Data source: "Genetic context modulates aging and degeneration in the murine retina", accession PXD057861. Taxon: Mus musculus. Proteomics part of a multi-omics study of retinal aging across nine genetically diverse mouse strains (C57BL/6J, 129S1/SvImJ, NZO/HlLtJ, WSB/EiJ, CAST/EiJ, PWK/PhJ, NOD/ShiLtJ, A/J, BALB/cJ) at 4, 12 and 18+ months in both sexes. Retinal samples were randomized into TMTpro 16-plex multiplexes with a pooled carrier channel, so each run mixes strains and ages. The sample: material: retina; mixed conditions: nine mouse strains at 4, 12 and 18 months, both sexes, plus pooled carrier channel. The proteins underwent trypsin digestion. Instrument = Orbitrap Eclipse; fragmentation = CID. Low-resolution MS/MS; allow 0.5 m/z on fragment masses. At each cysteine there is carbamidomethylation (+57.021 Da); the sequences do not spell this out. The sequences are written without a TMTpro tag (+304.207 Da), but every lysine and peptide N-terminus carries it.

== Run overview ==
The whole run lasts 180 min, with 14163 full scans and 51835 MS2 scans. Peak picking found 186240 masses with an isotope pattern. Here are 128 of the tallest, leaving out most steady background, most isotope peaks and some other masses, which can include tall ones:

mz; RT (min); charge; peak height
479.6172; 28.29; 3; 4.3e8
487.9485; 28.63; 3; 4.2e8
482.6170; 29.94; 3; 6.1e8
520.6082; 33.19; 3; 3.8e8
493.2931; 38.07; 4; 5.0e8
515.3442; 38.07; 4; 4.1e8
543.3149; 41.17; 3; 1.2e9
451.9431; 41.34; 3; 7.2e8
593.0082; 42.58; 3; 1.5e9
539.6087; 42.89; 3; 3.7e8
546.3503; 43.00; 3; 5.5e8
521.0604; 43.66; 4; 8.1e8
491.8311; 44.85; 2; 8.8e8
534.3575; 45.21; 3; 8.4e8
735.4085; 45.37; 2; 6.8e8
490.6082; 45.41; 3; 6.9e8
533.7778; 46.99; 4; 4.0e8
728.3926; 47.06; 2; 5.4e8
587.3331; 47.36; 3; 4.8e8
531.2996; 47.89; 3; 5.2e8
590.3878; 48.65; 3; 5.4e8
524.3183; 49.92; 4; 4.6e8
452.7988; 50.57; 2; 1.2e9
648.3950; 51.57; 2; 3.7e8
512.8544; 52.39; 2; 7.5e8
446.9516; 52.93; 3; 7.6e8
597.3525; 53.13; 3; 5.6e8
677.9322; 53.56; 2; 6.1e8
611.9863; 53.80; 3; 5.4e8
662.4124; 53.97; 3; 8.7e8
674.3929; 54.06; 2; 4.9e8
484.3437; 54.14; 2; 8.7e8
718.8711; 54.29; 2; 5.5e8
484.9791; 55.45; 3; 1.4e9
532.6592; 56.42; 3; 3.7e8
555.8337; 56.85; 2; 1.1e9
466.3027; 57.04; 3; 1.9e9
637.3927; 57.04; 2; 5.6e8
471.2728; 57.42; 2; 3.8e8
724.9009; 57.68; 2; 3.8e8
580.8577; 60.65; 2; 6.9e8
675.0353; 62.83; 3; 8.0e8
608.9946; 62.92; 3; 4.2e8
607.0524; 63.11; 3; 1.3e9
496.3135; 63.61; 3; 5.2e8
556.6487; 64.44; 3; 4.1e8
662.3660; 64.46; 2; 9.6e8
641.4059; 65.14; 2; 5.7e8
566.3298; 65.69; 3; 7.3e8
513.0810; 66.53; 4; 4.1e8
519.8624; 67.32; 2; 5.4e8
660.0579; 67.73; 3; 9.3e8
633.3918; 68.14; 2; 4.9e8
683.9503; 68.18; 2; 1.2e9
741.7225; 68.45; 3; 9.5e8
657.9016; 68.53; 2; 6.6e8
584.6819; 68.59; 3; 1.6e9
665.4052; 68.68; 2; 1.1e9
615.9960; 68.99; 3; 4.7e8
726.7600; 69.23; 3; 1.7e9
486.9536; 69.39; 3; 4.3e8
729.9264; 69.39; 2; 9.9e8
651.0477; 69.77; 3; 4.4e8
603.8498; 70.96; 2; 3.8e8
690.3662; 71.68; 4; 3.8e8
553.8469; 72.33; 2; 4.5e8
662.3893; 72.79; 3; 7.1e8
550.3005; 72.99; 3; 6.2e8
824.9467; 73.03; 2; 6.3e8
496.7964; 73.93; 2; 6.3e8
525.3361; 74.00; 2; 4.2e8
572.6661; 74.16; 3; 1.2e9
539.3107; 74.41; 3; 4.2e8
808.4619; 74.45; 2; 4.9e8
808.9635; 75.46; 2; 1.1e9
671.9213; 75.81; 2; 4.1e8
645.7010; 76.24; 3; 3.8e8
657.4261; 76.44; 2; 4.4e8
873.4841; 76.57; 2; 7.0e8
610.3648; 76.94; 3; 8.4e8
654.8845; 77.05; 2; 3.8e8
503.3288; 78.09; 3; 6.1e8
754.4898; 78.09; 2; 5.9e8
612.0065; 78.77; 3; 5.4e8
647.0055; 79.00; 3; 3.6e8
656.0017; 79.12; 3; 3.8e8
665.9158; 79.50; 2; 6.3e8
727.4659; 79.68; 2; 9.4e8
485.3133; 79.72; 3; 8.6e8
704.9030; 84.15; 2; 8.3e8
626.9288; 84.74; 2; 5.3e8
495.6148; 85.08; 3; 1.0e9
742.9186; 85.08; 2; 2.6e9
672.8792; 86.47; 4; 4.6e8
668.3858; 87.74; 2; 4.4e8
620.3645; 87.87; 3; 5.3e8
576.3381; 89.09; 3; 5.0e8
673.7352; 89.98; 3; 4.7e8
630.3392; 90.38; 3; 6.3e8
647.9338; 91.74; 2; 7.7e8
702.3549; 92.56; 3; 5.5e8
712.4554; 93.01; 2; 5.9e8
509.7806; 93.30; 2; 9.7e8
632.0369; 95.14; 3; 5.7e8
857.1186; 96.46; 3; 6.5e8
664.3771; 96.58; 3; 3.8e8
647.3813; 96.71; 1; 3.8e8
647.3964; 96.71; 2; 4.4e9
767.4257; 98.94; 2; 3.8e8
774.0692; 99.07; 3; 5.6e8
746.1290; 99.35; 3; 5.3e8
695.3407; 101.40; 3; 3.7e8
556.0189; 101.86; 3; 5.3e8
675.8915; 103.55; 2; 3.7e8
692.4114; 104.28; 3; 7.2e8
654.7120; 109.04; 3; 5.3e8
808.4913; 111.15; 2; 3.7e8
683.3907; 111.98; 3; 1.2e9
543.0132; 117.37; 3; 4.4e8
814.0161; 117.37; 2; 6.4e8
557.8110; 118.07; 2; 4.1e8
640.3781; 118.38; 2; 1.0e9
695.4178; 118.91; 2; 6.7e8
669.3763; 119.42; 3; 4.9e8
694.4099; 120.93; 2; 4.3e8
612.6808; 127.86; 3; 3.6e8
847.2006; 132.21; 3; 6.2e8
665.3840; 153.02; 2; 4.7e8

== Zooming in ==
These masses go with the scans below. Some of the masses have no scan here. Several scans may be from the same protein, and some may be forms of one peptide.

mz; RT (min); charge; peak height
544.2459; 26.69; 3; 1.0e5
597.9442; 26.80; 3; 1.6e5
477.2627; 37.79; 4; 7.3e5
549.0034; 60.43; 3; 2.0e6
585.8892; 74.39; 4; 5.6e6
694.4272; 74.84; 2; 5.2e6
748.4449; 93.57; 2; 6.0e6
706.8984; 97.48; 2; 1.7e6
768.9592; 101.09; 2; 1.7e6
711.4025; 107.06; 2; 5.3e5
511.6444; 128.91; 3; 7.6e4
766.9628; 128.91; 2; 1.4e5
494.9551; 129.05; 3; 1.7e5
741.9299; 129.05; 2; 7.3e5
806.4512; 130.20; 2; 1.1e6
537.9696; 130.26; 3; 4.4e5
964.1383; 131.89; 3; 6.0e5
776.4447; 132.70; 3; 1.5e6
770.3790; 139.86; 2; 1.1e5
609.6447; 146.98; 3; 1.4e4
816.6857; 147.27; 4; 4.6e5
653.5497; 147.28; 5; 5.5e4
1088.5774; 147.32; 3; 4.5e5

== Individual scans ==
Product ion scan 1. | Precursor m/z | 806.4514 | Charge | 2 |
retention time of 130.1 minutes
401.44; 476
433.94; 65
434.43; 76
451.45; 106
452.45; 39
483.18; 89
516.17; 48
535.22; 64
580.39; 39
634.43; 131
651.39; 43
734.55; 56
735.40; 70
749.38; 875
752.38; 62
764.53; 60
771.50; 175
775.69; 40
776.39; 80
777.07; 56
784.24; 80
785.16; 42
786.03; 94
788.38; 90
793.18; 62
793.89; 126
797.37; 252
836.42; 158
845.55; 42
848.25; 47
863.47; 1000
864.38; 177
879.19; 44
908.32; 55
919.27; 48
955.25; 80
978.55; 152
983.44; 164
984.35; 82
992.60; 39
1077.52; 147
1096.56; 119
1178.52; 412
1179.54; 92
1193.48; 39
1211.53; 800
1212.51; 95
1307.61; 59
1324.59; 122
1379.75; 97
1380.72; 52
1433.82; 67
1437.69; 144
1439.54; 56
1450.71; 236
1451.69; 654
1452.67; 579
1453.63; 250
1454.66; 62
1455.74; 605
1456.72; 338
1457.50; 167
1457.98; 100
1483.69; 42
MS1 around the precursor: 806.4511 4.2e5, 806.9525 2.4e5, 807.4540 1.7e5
Sequences that fit:
1. ETVDSFLDLLR [0.99]
Source protein: Neutral amino acid transporter A (Slc1a4, O35874)
Labelled peaks:
863.47	y7
749.38	b4
1211.53	b8
401.44	y3
1178.52	y10
797.37	precursor-H2O++
864.38	y7 iso1
983.44	b6
836.42	b5
978.55	y8
1077.52	y9
1437.69	b10
634.43	b3
1324.59	b9
1096.56	b7
1212.51	b8 iso1
1179.54	y10 iso1
984.35	b6 iso1
776.39	y6
434.43	b1
535.22	b2
516.17	y4
845.55	y7-H2O
1193.48	b8-H2O

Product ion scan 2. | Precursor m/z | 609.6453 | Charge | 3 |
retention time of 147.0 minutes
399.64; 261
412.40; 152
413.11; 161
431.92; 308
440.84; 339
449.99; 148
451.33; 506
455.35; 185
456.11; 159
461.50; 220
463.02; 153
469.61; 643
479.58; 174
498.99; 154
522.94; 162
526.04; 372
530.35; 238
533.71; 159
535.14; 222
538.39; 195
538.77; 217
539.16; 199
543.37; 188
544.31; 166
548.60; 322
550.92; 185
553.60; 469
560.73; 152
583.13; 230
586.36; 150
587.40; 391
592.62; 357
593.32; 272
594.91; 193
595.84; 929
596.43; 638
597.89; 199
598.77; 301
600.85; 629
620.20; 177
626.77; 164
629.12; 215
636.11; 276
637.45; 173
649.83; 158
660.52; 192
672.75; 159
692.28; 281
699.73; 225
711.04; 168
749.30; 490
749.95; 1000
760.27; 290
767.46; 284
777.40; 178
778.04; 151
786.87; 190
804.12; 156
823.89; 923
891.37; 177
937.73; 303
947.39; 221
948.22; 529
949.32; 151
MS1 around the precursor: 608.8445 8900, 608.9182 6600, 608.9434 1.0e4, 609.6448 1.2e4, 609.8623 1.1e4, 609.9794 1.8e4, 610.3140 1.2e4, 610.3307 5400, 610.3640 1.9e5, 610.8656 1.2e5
Sequences that fit:
1. YDPSIGIYGLDFY [0.80]
Source protein: Large ribosomal subunit protein uL5 (Rpl11, Q9CXW4), if the peptide is right
Labelled peaks:
749.95	b11++
823.89	b12++
469.61	b6++
526.04	b7++
767.46	b4
636.11	b9++
947.39	y8
777.40	y6

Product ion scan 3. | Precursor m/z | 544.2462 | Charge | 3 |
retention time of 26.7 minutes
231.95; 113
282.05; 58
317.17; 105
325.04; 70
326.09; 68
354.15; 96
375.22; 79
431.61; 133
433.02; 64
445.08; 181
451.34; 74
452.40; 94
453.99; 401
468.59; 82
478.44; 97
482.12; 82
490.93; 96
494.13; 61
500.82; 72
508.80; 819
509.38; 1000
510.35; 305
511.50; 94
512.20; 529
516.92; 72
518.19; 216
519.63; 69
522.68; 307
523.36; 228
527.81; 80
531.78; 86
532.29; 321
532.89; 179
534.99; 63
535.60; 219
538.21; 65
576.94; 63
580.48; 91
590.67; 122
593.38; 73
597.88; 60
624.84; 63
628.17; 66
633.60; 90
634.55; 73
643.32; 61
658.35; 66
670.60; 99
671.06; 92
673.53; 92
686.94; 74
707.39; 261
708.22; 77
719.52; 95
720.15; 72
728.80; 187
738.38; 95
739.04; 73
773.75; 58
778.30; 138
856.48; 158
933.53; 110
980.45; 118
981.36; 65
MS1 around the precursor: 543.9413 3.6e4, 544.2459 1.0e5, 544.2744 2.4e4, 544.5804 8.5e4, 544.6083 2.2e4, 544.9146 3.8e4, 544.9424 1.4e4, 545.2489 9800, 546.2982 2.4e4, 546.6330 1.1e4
Sequences that fit: not identified

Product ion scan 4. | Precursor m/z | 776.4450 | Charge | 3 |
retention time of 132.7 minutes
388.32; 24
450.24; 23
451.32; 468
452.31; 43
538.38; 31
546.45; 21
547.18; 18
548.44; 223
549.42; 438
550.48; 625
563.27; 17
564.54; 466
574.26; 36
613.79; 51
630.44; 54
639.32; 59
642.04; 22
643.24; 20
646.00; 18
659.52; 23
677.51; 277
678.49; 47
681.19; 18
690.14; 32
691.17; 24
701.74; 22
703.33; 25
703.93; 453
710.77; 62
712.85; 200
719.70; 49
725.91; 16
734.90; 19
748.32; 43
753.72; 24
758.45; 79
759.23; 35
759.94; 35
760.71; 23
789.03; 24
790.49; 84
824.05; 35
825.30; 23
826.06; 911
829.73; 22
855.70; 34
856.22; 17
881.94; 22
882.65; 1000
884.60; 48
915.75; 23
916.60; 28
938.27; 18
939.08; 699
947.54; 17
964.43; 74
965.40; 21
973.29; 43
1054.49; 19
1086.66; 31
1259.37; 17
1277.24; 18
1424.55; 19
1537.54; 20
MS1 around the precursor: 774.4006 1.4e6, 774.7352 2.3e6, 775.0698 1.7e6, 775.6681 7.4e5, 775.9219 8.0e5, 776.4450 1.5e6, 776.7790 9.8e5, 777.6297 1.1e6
Sequences that fit:
1. TWEQDPDTFLIIIK [0.99]
Source protein: 3-hydroxyisobutyryl-CoA hydrolase, mitochondrial (Hibch, Q8QZS1)
Labelled peaks:
882.65	b12++
826.06	b11++
939.08	b13++
451.32	y1
564.54	y2
703.93	b9-H2O++
677.51	y3
712.85	b9++
790.49	y4
964.43	b5
639.32	b8++
630.44	b8-H2O++
678.49	y3 iso1
574.26	b2-H2O
703.33	b3-H2O
659.52	y3-H2O
965.40	b5 iso1
546.45	y2-H2O

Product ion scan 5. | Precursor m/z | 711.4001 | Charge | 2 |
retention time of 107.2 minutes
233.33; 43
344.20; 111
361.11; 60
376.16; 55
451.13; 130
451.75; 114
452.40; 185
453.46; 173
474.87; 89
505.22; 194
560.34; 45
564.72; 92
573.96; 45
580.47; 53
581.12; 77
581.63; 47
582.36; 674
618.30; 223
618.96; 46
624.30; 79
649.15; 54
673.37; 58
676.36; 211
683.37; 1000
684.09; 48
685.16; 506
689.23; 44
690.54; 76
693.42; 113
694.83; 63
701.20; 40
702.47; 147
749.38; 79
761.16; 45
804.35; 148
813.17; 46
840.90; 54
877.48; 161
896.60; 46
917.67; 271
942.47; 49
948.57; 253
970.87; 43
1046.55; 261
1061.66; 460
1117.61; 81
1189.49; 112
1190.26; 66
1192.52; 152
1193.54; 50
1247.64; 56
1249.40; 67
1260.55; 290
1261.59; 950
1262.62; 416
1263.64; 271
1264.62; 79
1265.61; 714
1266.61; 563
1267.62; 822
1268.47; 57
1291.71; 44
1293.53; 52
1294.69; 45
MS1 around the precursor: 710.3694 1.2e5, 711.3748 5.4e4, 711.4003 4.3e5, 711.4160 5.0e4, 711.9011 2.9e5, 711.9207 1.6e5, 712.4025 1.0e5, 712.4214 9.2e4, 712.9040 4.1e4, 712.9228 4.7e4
Sequences that fit:
1. AELMQALWR [0.99]
Source protein: Transformation/transcription domain-associated protein (Trrap, A0A1D5RLL4)
Labelled peaks:
1061.66	b7
917.67	y7
1046.55	y8
948.57	b6
618.30	b3
505.22	b2
877.48	b5
804.35	y6
702.47	precursor-H2O++
344.20	y2-NH3
749.38	b4
361.11	y2
673.37	y5
1247.64	b8
376.16	b1

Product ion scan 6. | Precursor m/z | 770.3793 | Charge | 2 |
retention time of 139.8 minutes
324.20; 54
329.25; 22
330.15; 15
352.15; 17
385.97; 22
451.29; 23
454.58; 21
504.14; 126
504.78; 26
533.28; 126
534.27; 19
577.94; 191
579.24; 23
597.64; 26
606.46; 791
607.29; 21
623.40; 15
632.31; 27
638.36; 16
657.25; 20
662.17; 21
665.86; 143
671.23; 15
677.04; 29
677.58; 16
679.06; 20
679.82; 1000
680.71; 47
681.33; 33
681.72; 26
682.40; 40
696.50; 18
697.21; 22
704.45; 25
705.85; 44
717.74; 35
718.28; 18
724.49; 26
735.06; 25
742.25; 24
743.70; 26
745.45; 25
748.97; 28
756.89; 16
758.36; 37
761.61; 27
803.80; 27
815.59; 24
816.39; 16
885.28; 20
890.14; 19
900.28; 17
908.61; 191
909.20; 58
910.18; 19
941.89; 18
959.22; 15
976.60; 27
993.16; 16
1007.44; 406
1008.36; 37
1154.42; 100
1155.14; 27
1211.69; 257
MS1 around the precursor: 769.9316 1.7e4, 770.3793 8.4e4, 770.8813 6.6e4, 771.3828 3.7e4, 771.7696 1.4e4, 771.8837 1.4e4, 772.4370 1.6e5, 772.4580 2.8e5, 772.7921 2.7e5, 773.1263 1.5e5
Sequences that fit:
1. YYNYVFGFY [0.99]
Source protein: Beta-hexosaminidase subunit beta (Hexb, P20060)
Labelled peaks:
1007.44	b5
1211.69	b7
908.61	b4
533.28	y4
1154.42	b6
1008.36	b5 iso1
632.31	y5
745.45	b3
329.25	y2
534.27	y4 iso1

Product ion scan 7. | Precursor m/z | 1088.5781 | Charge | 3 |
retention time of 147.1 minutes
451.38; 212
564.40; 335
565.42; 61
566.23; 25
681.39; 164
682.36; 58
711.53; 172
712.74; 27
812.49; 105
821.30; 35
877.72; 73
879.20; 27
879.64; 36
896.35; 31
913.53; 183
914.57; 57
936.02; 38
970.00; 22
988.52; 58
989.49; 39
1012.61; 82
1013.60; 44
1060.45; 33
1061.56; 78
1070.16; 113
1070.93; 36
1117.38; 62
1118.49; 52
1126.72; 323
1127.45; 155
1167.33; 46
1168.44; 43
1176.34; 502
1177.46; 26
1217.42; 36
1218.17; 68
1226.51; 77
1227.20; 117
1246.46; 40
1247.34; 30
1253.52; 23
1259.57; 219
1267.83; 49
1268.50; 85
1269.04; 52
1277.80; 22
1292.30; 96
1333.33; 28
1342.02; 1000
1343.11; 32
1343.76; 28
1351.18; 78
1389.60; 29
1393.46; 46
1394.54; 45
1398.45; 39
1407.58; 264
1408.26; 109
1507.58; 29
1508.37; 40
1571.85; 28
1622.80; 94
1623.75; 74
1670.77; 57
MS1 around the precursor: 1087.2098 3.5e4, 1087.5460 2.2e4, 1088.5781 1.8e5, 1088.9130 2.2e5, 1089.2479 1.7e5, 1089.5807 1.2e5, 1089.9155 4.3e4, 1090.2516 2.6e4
Sequences that fit:
1. NFDPPIEEFNDPYQQLVTTFIK [0.99]
Source protein: Prenylcysteine oxidase 1 (Pcyox1, Q9CQF9)
Labelled peaks:
1342.02	b20-H2O++
1176.34	b17++
564.40	y2
1126.72	b16++
1407.58	b21++
451.38	y1
913.53	y5
711.53	y3
681.39	b3
1070.16	b15++
812.49	y4
1292.30	y19++
1622.80	b11
1268.50	b19-H2O++ or b19-NH3++
1012.61	y6
1623.75	b11 iso1
565.42	y2 iso1
682.36	b3 iso1
988.52	b6
914.57	y5 iso1
1013.60	y6 iso1
989.49	b6 iso1
936.02	y13++
879.20	y12++

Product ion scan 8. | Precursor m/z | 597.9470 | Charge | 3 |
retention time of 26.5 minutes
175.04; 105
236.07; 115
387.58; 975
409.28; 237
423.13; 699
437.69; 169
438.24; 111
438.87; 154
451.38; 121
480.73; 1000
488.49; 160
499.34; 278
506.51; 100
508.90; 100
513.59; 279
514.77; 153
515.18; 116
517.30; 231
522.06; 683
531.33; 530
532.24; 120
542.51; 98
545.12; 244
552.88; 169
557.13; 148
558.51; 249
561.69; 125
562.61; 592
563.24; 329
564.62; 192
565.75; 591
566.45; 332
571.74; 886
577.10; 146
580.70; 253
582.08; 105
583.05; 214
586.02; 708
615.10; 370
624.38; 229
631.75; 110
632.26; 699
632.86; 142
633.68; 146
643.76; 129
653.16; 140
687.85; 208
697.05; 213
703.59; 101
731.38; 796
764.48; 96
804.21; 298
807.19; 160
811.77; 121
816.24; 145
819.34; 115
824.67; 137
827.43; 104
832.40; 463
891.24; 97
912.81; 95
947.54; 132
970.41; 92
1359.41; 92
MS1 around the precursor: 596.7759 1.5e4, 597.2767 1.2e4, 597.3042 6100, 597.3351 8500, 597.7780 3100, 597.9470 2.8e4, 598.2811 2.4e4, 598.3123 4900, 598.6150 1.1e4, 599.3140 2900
Sequences that fit:
1. GHCDADTVSGTPDR [0.99]
Source protein: Testis-specific Y-encoded-like protein 1 (Tspyl1, O88852)
Labelled peaks:
480.73	b6++
387.58	b4++
571.74	b8-H2O++
731.38	y7
423.13	b5++
632.26	y6
531.33	b7++
832.40	y8
499.34	b2
580.70	b8++
545.12	y5
624.38	b9++
653.16	b10++
947.54	y9
643.76	b10-H2O++
175.04	y1
827.43	b5-H2O
703.59	b11++

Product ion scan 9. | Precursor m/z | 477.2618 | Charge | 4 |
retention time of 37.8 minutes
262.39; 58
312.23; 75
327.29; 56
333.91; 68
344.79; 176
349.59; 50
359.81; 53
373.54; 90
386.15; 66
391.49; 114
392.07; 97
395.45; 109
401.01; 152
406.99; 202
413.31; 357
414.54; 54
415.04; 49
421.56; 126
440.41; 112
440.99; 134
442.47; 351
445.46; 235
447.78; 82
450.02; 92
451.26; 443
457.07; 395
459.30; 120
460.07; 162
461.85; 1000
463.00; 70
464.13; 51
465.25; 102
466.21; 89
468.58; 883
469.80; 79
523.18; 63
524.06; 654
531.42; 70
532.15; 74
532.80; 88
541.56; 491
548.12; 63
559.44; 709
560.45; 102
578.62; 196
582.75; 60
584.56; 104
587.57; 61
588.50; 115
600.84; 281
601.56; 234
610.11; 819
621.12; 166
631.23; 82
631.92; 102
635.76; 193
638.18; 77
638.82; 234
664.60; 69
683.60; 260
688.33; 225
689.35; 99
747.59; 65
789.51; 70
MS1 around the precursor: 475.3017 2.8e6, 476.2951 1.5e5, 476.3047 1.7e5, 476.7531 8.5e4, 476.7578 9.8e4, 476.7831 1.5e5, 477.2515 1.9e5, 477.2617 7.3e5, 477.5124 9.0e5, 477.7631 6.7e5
Sequences that fit:
1. GRLESAQATFQTHR [0.99]
Source protein: Arfaptin-2 (Arfip2, Q8K221)
Labelled peaks:
610.11	b9++
559.44	b8++
524.06	b7++
541.56	y4
413.31	y3
683.60	b10++
688.33	y5
344.79	y5++
460.07	b6++
689.35	y5 iso1
312.23	y2
789.51	y6
747.59	b11++

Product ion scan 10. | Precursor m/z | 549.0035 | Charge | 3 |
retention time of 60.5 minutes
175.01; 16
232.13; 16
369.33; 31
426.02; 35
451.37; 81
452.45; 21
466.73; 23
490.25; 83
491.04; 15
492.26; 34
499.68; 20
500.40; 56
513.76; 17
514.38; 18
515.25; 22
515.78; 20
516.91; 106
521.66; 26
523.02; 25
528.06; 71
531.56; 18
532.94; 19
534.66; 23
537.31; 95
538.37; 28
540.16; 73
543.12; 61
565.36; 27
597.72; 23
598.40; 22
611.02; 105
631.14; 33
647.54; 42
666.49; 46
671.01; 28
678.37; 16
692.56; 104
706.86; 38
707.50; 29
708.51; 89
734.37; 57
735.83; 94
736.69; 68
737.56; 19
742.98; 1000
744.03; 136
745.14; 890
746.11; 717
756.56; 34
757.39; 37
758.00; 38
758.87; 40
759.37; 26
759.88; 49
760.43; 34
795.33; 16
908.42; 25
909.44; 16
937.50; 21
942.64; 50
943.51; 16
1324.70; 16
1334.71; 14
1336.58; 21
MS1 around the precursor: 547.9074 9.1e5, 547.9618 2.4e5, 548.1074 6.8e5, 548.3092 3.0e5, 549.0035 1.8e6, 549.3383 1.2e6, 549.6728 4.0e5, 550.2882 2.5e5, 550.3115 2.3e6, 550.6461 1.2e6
Sequences that fit:
1. KLEQLYSR [0.75]
2. KELQSLYR [0.15]
Source protein: DCN1-like protein 2 (Dcun1d2, Q8BZJ7), if the peptide is right
Labelled peaks (best match):
611.02	b5++
692.56	b6++
735.83	b7++
490.25	b3++
543.12	precursor-H2O+++
666.49	y5
426.02	b2++
369.33	b1++
908.42	y7
795.33	y6
909.44	y7 iso1

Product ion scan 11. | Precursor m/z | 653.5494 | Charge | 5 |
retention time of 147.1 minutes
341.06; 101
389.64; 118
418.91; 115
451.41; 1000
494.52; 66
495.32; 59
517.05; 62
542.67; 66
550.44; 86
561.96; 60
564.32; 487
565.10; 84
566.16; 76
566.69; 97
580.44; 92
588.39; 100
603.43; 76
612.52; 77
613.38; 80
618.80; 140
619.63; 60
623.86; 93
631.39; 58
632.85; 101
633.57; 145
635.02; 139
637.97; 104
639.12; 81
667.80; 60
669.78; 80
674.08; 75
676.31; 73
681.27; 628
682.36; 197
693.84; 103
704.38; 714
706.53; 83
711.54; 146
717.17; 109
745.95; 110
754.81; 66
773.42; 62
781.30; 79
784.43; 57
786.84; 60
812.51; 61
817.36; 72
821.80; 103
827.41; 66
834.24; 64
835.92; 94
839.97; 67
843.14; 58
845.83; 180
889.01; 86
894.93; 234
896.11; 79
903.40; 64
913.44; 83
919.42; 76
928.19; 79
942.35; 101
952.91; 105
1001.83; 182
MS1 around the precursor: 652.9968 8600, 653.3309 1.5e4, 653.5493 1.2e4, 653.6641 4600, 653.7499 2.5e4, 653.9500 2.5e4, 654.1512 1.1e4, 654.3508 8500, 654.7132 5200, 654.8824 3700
Same neutral mass as scan 7, at another charge and at about the same time. Recurring here: scan 7's b3, y1, y2, y3 and y5.
Sequences that fit:
1. NFDPPIEEFNDPYQQLVTTFIK [0.90]
Source protein: Prenylcysteine oxidase 1 (Pcyox1, Q9CQF9)
Labelled peaks:
451.41	y1
681.27	b3
564.32	y2
682.36	b3 iso1
711.54	y3
821.80	y11++
942.35	b13++
913.44	y5

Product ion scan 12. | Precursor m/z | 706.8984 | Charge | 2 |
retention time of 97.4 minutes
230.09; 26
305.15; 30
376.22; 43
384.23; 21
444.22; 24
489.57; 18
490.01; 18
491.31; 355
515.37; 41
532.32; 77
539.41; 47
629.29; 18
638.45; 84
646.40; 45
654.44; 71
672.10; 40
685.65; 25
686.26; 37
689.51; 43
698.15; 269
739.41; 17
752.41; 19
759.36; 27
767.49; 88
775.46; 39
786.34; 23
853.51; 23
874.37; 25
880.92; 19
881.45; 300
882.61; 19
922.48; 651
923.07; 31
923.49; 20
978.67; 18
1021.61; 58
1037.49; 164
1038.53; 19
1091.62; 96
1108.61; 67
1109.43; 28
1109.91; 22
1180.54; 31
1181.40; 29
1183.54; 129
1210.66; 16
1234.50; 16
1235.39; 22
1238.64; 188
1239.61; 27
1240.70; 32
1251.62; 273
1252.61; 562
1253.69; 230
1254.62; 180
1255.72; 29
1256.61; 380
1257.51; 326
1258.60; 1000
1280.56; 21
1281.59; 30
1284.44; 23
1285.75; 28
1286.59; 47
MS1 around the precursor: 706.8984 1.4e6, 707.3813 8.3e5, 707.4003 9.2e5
Sequences that fit:
1. ADYLNPLFR [0.99]
Source protein: Phosphatidylinositol-3-phosphate phosphatase MTMR7 (Mtmr7, Q9Z2C9)
Labelled peaks:
922.48	y7
491.31	b2
881.45	b5
698.15	precursor-H2O++
1238.64	b8
1037.49	y8
1091.62	b7
767.49	b4
532.32	y4
654.44	b3
646.40	y5
376.22	b1
515.37	y4-NH3
305.15	y2-NH3
759.36	y6
1239.61	b8 iso1
853.51	a5
882.61	b5 iso1
1038.53	y8 iso1
629.29	y5-NH3

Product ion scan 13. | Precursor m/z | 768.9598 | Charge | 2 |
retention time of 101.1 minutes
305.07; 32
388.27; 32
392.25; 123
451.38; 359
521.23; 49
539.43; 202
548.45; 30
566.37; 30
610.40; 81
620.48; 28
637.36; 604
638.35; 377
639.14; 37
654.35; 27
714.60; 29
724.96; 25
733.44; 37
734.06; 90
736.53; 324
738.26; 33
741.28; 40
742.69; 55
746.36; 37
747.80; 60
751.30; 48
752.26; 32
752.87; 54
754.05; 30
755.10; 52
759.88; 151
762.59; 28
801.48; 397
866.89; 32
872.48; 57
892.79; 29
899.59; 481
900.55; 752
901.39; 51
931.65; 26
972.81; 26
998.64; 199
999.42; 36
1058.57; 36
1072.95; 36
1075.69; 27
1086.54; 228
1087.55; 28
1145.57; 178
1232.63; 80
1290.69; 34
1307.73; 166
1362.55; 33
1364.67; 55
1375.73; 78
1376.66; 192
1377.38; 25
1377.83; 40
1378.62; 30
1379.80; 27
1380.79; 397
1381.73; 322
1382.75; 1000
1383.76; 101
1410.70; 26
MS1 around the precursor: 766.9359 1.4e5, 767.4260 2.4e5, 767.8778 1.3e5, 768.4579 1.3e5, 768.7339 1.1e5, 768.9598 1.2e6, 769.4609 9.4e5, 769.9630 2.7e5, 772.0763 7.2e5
Sequences that fit:
1. SFVYVWK [0.99]
Source protein: Melanocyte protein PMEL (Pmel, Q60696)
Labelled peaks:
900.55	b5
637.36	y2
899.59	y4
801.48	b4
451.38	y1
736.53	y3
1086.54	b6
539.43	b2
998.64	y5
1145.57	y6
759.88	precursor-H2O++
392.25	b1
610.40	a3
901.39	b5 iso1
1087.55	b6 iso1

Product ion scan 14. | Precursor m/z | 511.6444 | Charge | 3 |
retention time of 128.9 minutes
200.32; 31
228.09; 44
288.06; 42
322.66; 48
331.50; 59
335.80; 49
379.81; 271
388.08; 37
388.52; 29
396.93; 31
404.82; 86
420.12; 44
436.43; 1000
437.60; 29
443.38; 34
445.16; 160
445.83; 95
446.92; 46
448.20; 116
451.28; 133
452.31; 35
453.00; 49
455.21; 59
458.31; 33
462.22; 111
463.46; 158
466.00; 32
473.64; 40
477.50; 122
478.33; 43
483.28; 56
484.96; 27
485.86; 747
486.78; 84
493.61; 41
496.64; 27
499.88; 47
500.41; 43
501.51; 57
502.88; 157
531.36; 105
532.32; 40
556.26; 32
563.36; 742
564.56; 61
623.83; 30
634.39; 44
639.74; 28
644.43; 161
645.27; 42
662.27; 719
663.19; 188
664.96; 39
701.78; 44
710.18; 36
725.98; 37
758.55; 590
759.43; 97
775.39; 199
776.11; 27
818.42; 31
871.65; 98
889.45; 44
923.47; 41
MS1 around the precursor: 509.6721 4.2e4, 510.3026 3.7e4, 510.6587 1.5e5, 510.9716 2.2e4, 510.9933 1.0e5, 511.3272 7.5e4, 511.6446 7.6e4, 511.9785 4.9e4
Sequences that fit:
1. LLLNLVDCIR [0.99]
Source protein: Transformation/transcription domain-associated protein (Trrap, A0A1D5RLL4)
Labelled peaks:
436.43	b5++
485.86	b6++
563.36	y4
662.27	y5
758.55	b4
775.39	y6
663.19	y5 iso1
644.43	b3
445.16	y7++
448.20	y3
531.36	b2
871.65	b5
759.43	b4 iso1
889.45	y7
532.32	b2 iso1

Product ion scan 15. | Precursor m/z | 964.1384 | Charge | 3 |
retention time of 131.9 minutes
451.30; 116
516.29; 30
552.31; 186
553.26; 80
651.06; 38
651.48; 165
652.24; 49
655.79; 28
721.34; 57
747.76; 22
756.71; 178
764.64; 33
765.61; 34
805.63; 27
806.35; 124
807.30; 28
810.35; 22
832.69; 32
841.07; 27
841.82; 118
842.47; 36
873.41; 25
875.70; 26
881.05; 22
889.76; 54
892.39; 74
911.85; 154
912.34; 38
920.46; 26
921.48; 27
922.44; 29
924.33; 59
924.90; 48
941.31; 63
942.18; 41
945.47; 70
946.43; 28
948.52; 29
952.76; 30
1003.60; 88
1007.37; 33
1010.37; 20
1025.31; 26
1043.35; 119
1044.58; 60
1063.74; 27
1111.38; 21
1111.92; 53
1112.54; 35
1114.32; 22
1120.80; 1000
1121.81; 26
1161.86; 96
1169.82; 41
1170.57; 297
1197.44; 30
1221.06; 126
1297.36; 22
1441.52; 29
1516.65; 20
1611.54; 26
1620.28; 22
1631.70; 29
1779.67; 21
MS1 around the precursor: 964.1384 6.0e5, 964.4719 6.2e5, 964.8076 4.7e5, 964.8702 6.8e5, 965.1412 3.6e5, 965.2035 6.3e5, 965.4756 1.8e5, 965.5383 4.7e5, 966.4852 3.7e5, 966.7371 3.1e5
Sequences that fit:
1. EYDEDSPGGN[+0.9840]FDFFSNLVTK [0.90]
Source protein: Epimerase family protein SDR39U1 (Sdr39u1, Q5M8N4)
Labelled peaks:
1120.80	b17++
552.31	y2
651.48	y3
1043.35	b6
451.30	y1
553.26	y2 iso1
764.64	y4
1197.44	b8
1631.70	b12
948.52	y6-NH3
1516.65	b11

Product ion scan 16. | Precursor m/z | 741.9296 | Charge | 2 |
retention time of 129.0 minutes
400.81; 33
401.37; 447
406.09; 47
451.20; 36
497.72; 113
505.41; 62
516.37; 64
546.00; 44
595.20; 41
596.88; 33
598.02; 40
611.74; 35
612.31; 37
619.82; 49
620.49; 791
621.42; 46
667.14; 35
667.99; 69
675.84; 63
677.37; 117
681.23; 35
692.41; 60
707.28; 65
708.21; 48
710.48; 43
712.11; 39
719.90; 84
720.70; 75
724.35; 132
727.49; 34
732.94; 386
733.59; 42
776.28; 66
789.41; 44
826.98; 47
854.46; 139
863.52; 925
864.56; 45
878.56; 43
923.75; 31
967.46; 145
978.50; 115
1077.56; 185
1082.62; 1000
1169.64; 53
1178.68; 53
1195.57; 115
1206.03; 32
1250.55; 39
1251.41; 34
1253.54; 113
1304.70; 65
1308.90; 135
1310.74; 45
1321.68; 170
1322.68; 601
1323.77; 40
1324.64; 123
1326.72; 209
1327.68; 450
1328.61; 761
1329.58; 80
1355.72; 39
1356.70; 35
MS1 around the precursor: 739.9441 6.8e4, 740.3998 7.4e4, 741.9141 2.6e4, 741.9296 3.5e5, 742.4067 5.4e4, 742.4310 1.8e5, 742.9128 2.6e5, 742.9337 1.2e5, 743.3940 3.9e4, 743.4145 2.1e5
Compared with scan 1, the neutral mass is about 129.04 Da lighter. Recurring here: scan 1's y3, y4, y7, y8 and y9. Moved by the same mass: scan 1's b3 to 505.41 (b2 here), b4 to 620.49 (b3 here), b5 to 707.28 (b4 here), b6 to 854.46 (b5 here), b7 to 967.46 (b6 here).
Sequences that fit:
1. TVDSFLDLLR [0.99]
Source protein: Neutral amino acid transporter A (Slc1a4, O35874)
Labelled peaks:
1082.62	b7
863.52	y7
620.49	b3
401.37	y3
732.94	precursor-H2O++
1077.56	y9
967.46	b6
854.46	b5
1308.90	b9
978.50	y8
1195.57	b8
707.28	b4
516.37	y4
505.41	b2
621.42	b3 iso1
864.56	y7 iso1
612.31	y5-NH3

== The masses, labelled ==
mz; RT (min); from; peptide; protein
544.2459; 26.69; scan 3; unassigned; -
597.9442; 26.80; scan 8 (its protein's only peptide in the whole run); GHCDADTVSGTPDR; Tspyl1 (rests on one peptide)
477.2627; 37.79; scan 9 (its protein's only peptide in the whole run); GRLESAQATFQTHR; Arfip2 (rests on one peptide)
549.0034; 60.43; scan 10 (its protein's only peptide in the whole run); KLEQLYSR (uncertain); Dcun1d2, if the peptide is right (rests on one peptide)
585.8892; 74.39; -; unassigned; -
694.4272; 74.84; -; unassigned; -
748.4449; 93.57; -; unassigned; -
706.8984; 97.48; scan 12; ADYLNPLFR; Mtmr7
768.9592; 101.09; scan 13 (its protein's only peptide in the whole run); SFVYVWK; Pmel (rests on one peptide)
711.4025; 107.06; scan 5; AELMQALWR; Trrap
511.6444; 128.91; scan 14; LLLNLVDCIR; Trrap
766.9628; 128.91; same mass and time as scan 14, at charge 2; LLLNLVDCIR; Trrap
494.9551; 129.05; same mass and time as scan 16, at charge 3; TVDSFLDLLR; Slc1a4
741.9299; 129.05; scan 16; TVDSFLDLLR; Slc1a4
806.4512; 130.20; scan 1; ETVDSFLDLLR; Slc1a4
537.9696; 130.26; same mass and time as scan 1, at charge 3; ETVDSFLDLLR; Slc1a4
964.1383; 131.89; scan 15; EYDEDSPGGN[+0.9840]FDFFSNLVTK; Sdr39u1
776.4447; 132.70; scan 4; TWEQDPDTFLIIIK; Hibch
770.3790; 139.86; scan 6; YYNYVFGFY; Hexb
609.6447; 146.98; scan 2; YDPSIGIYGLDFY (uncertain); Rpl11, if the peptide is right
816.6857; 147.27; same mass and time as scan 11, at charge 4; NFDPPIEEFNDPYQQLVTTFIK; Pcyox1
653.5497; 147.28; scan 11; NFDPPIEEFNDPYQQLVTTFIK; Pcyox1
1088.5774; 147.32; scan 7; NFDPPIEEFNDPYQQLVTTFIK; Pcyox1

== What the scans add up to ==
- Scans 1 and 16: 2 peptides of Neutral amino acid transporter A (Slc1a4, O35874). These scans cover residues 166-176 of its 532 residues.
- Scans 5 and 14: 2 peptides of Transformation/transcription domain-associated protein (Trrap, A0A1D5RLL4). These scans cover residues 422-431 and 871-879 of its 3859 residues.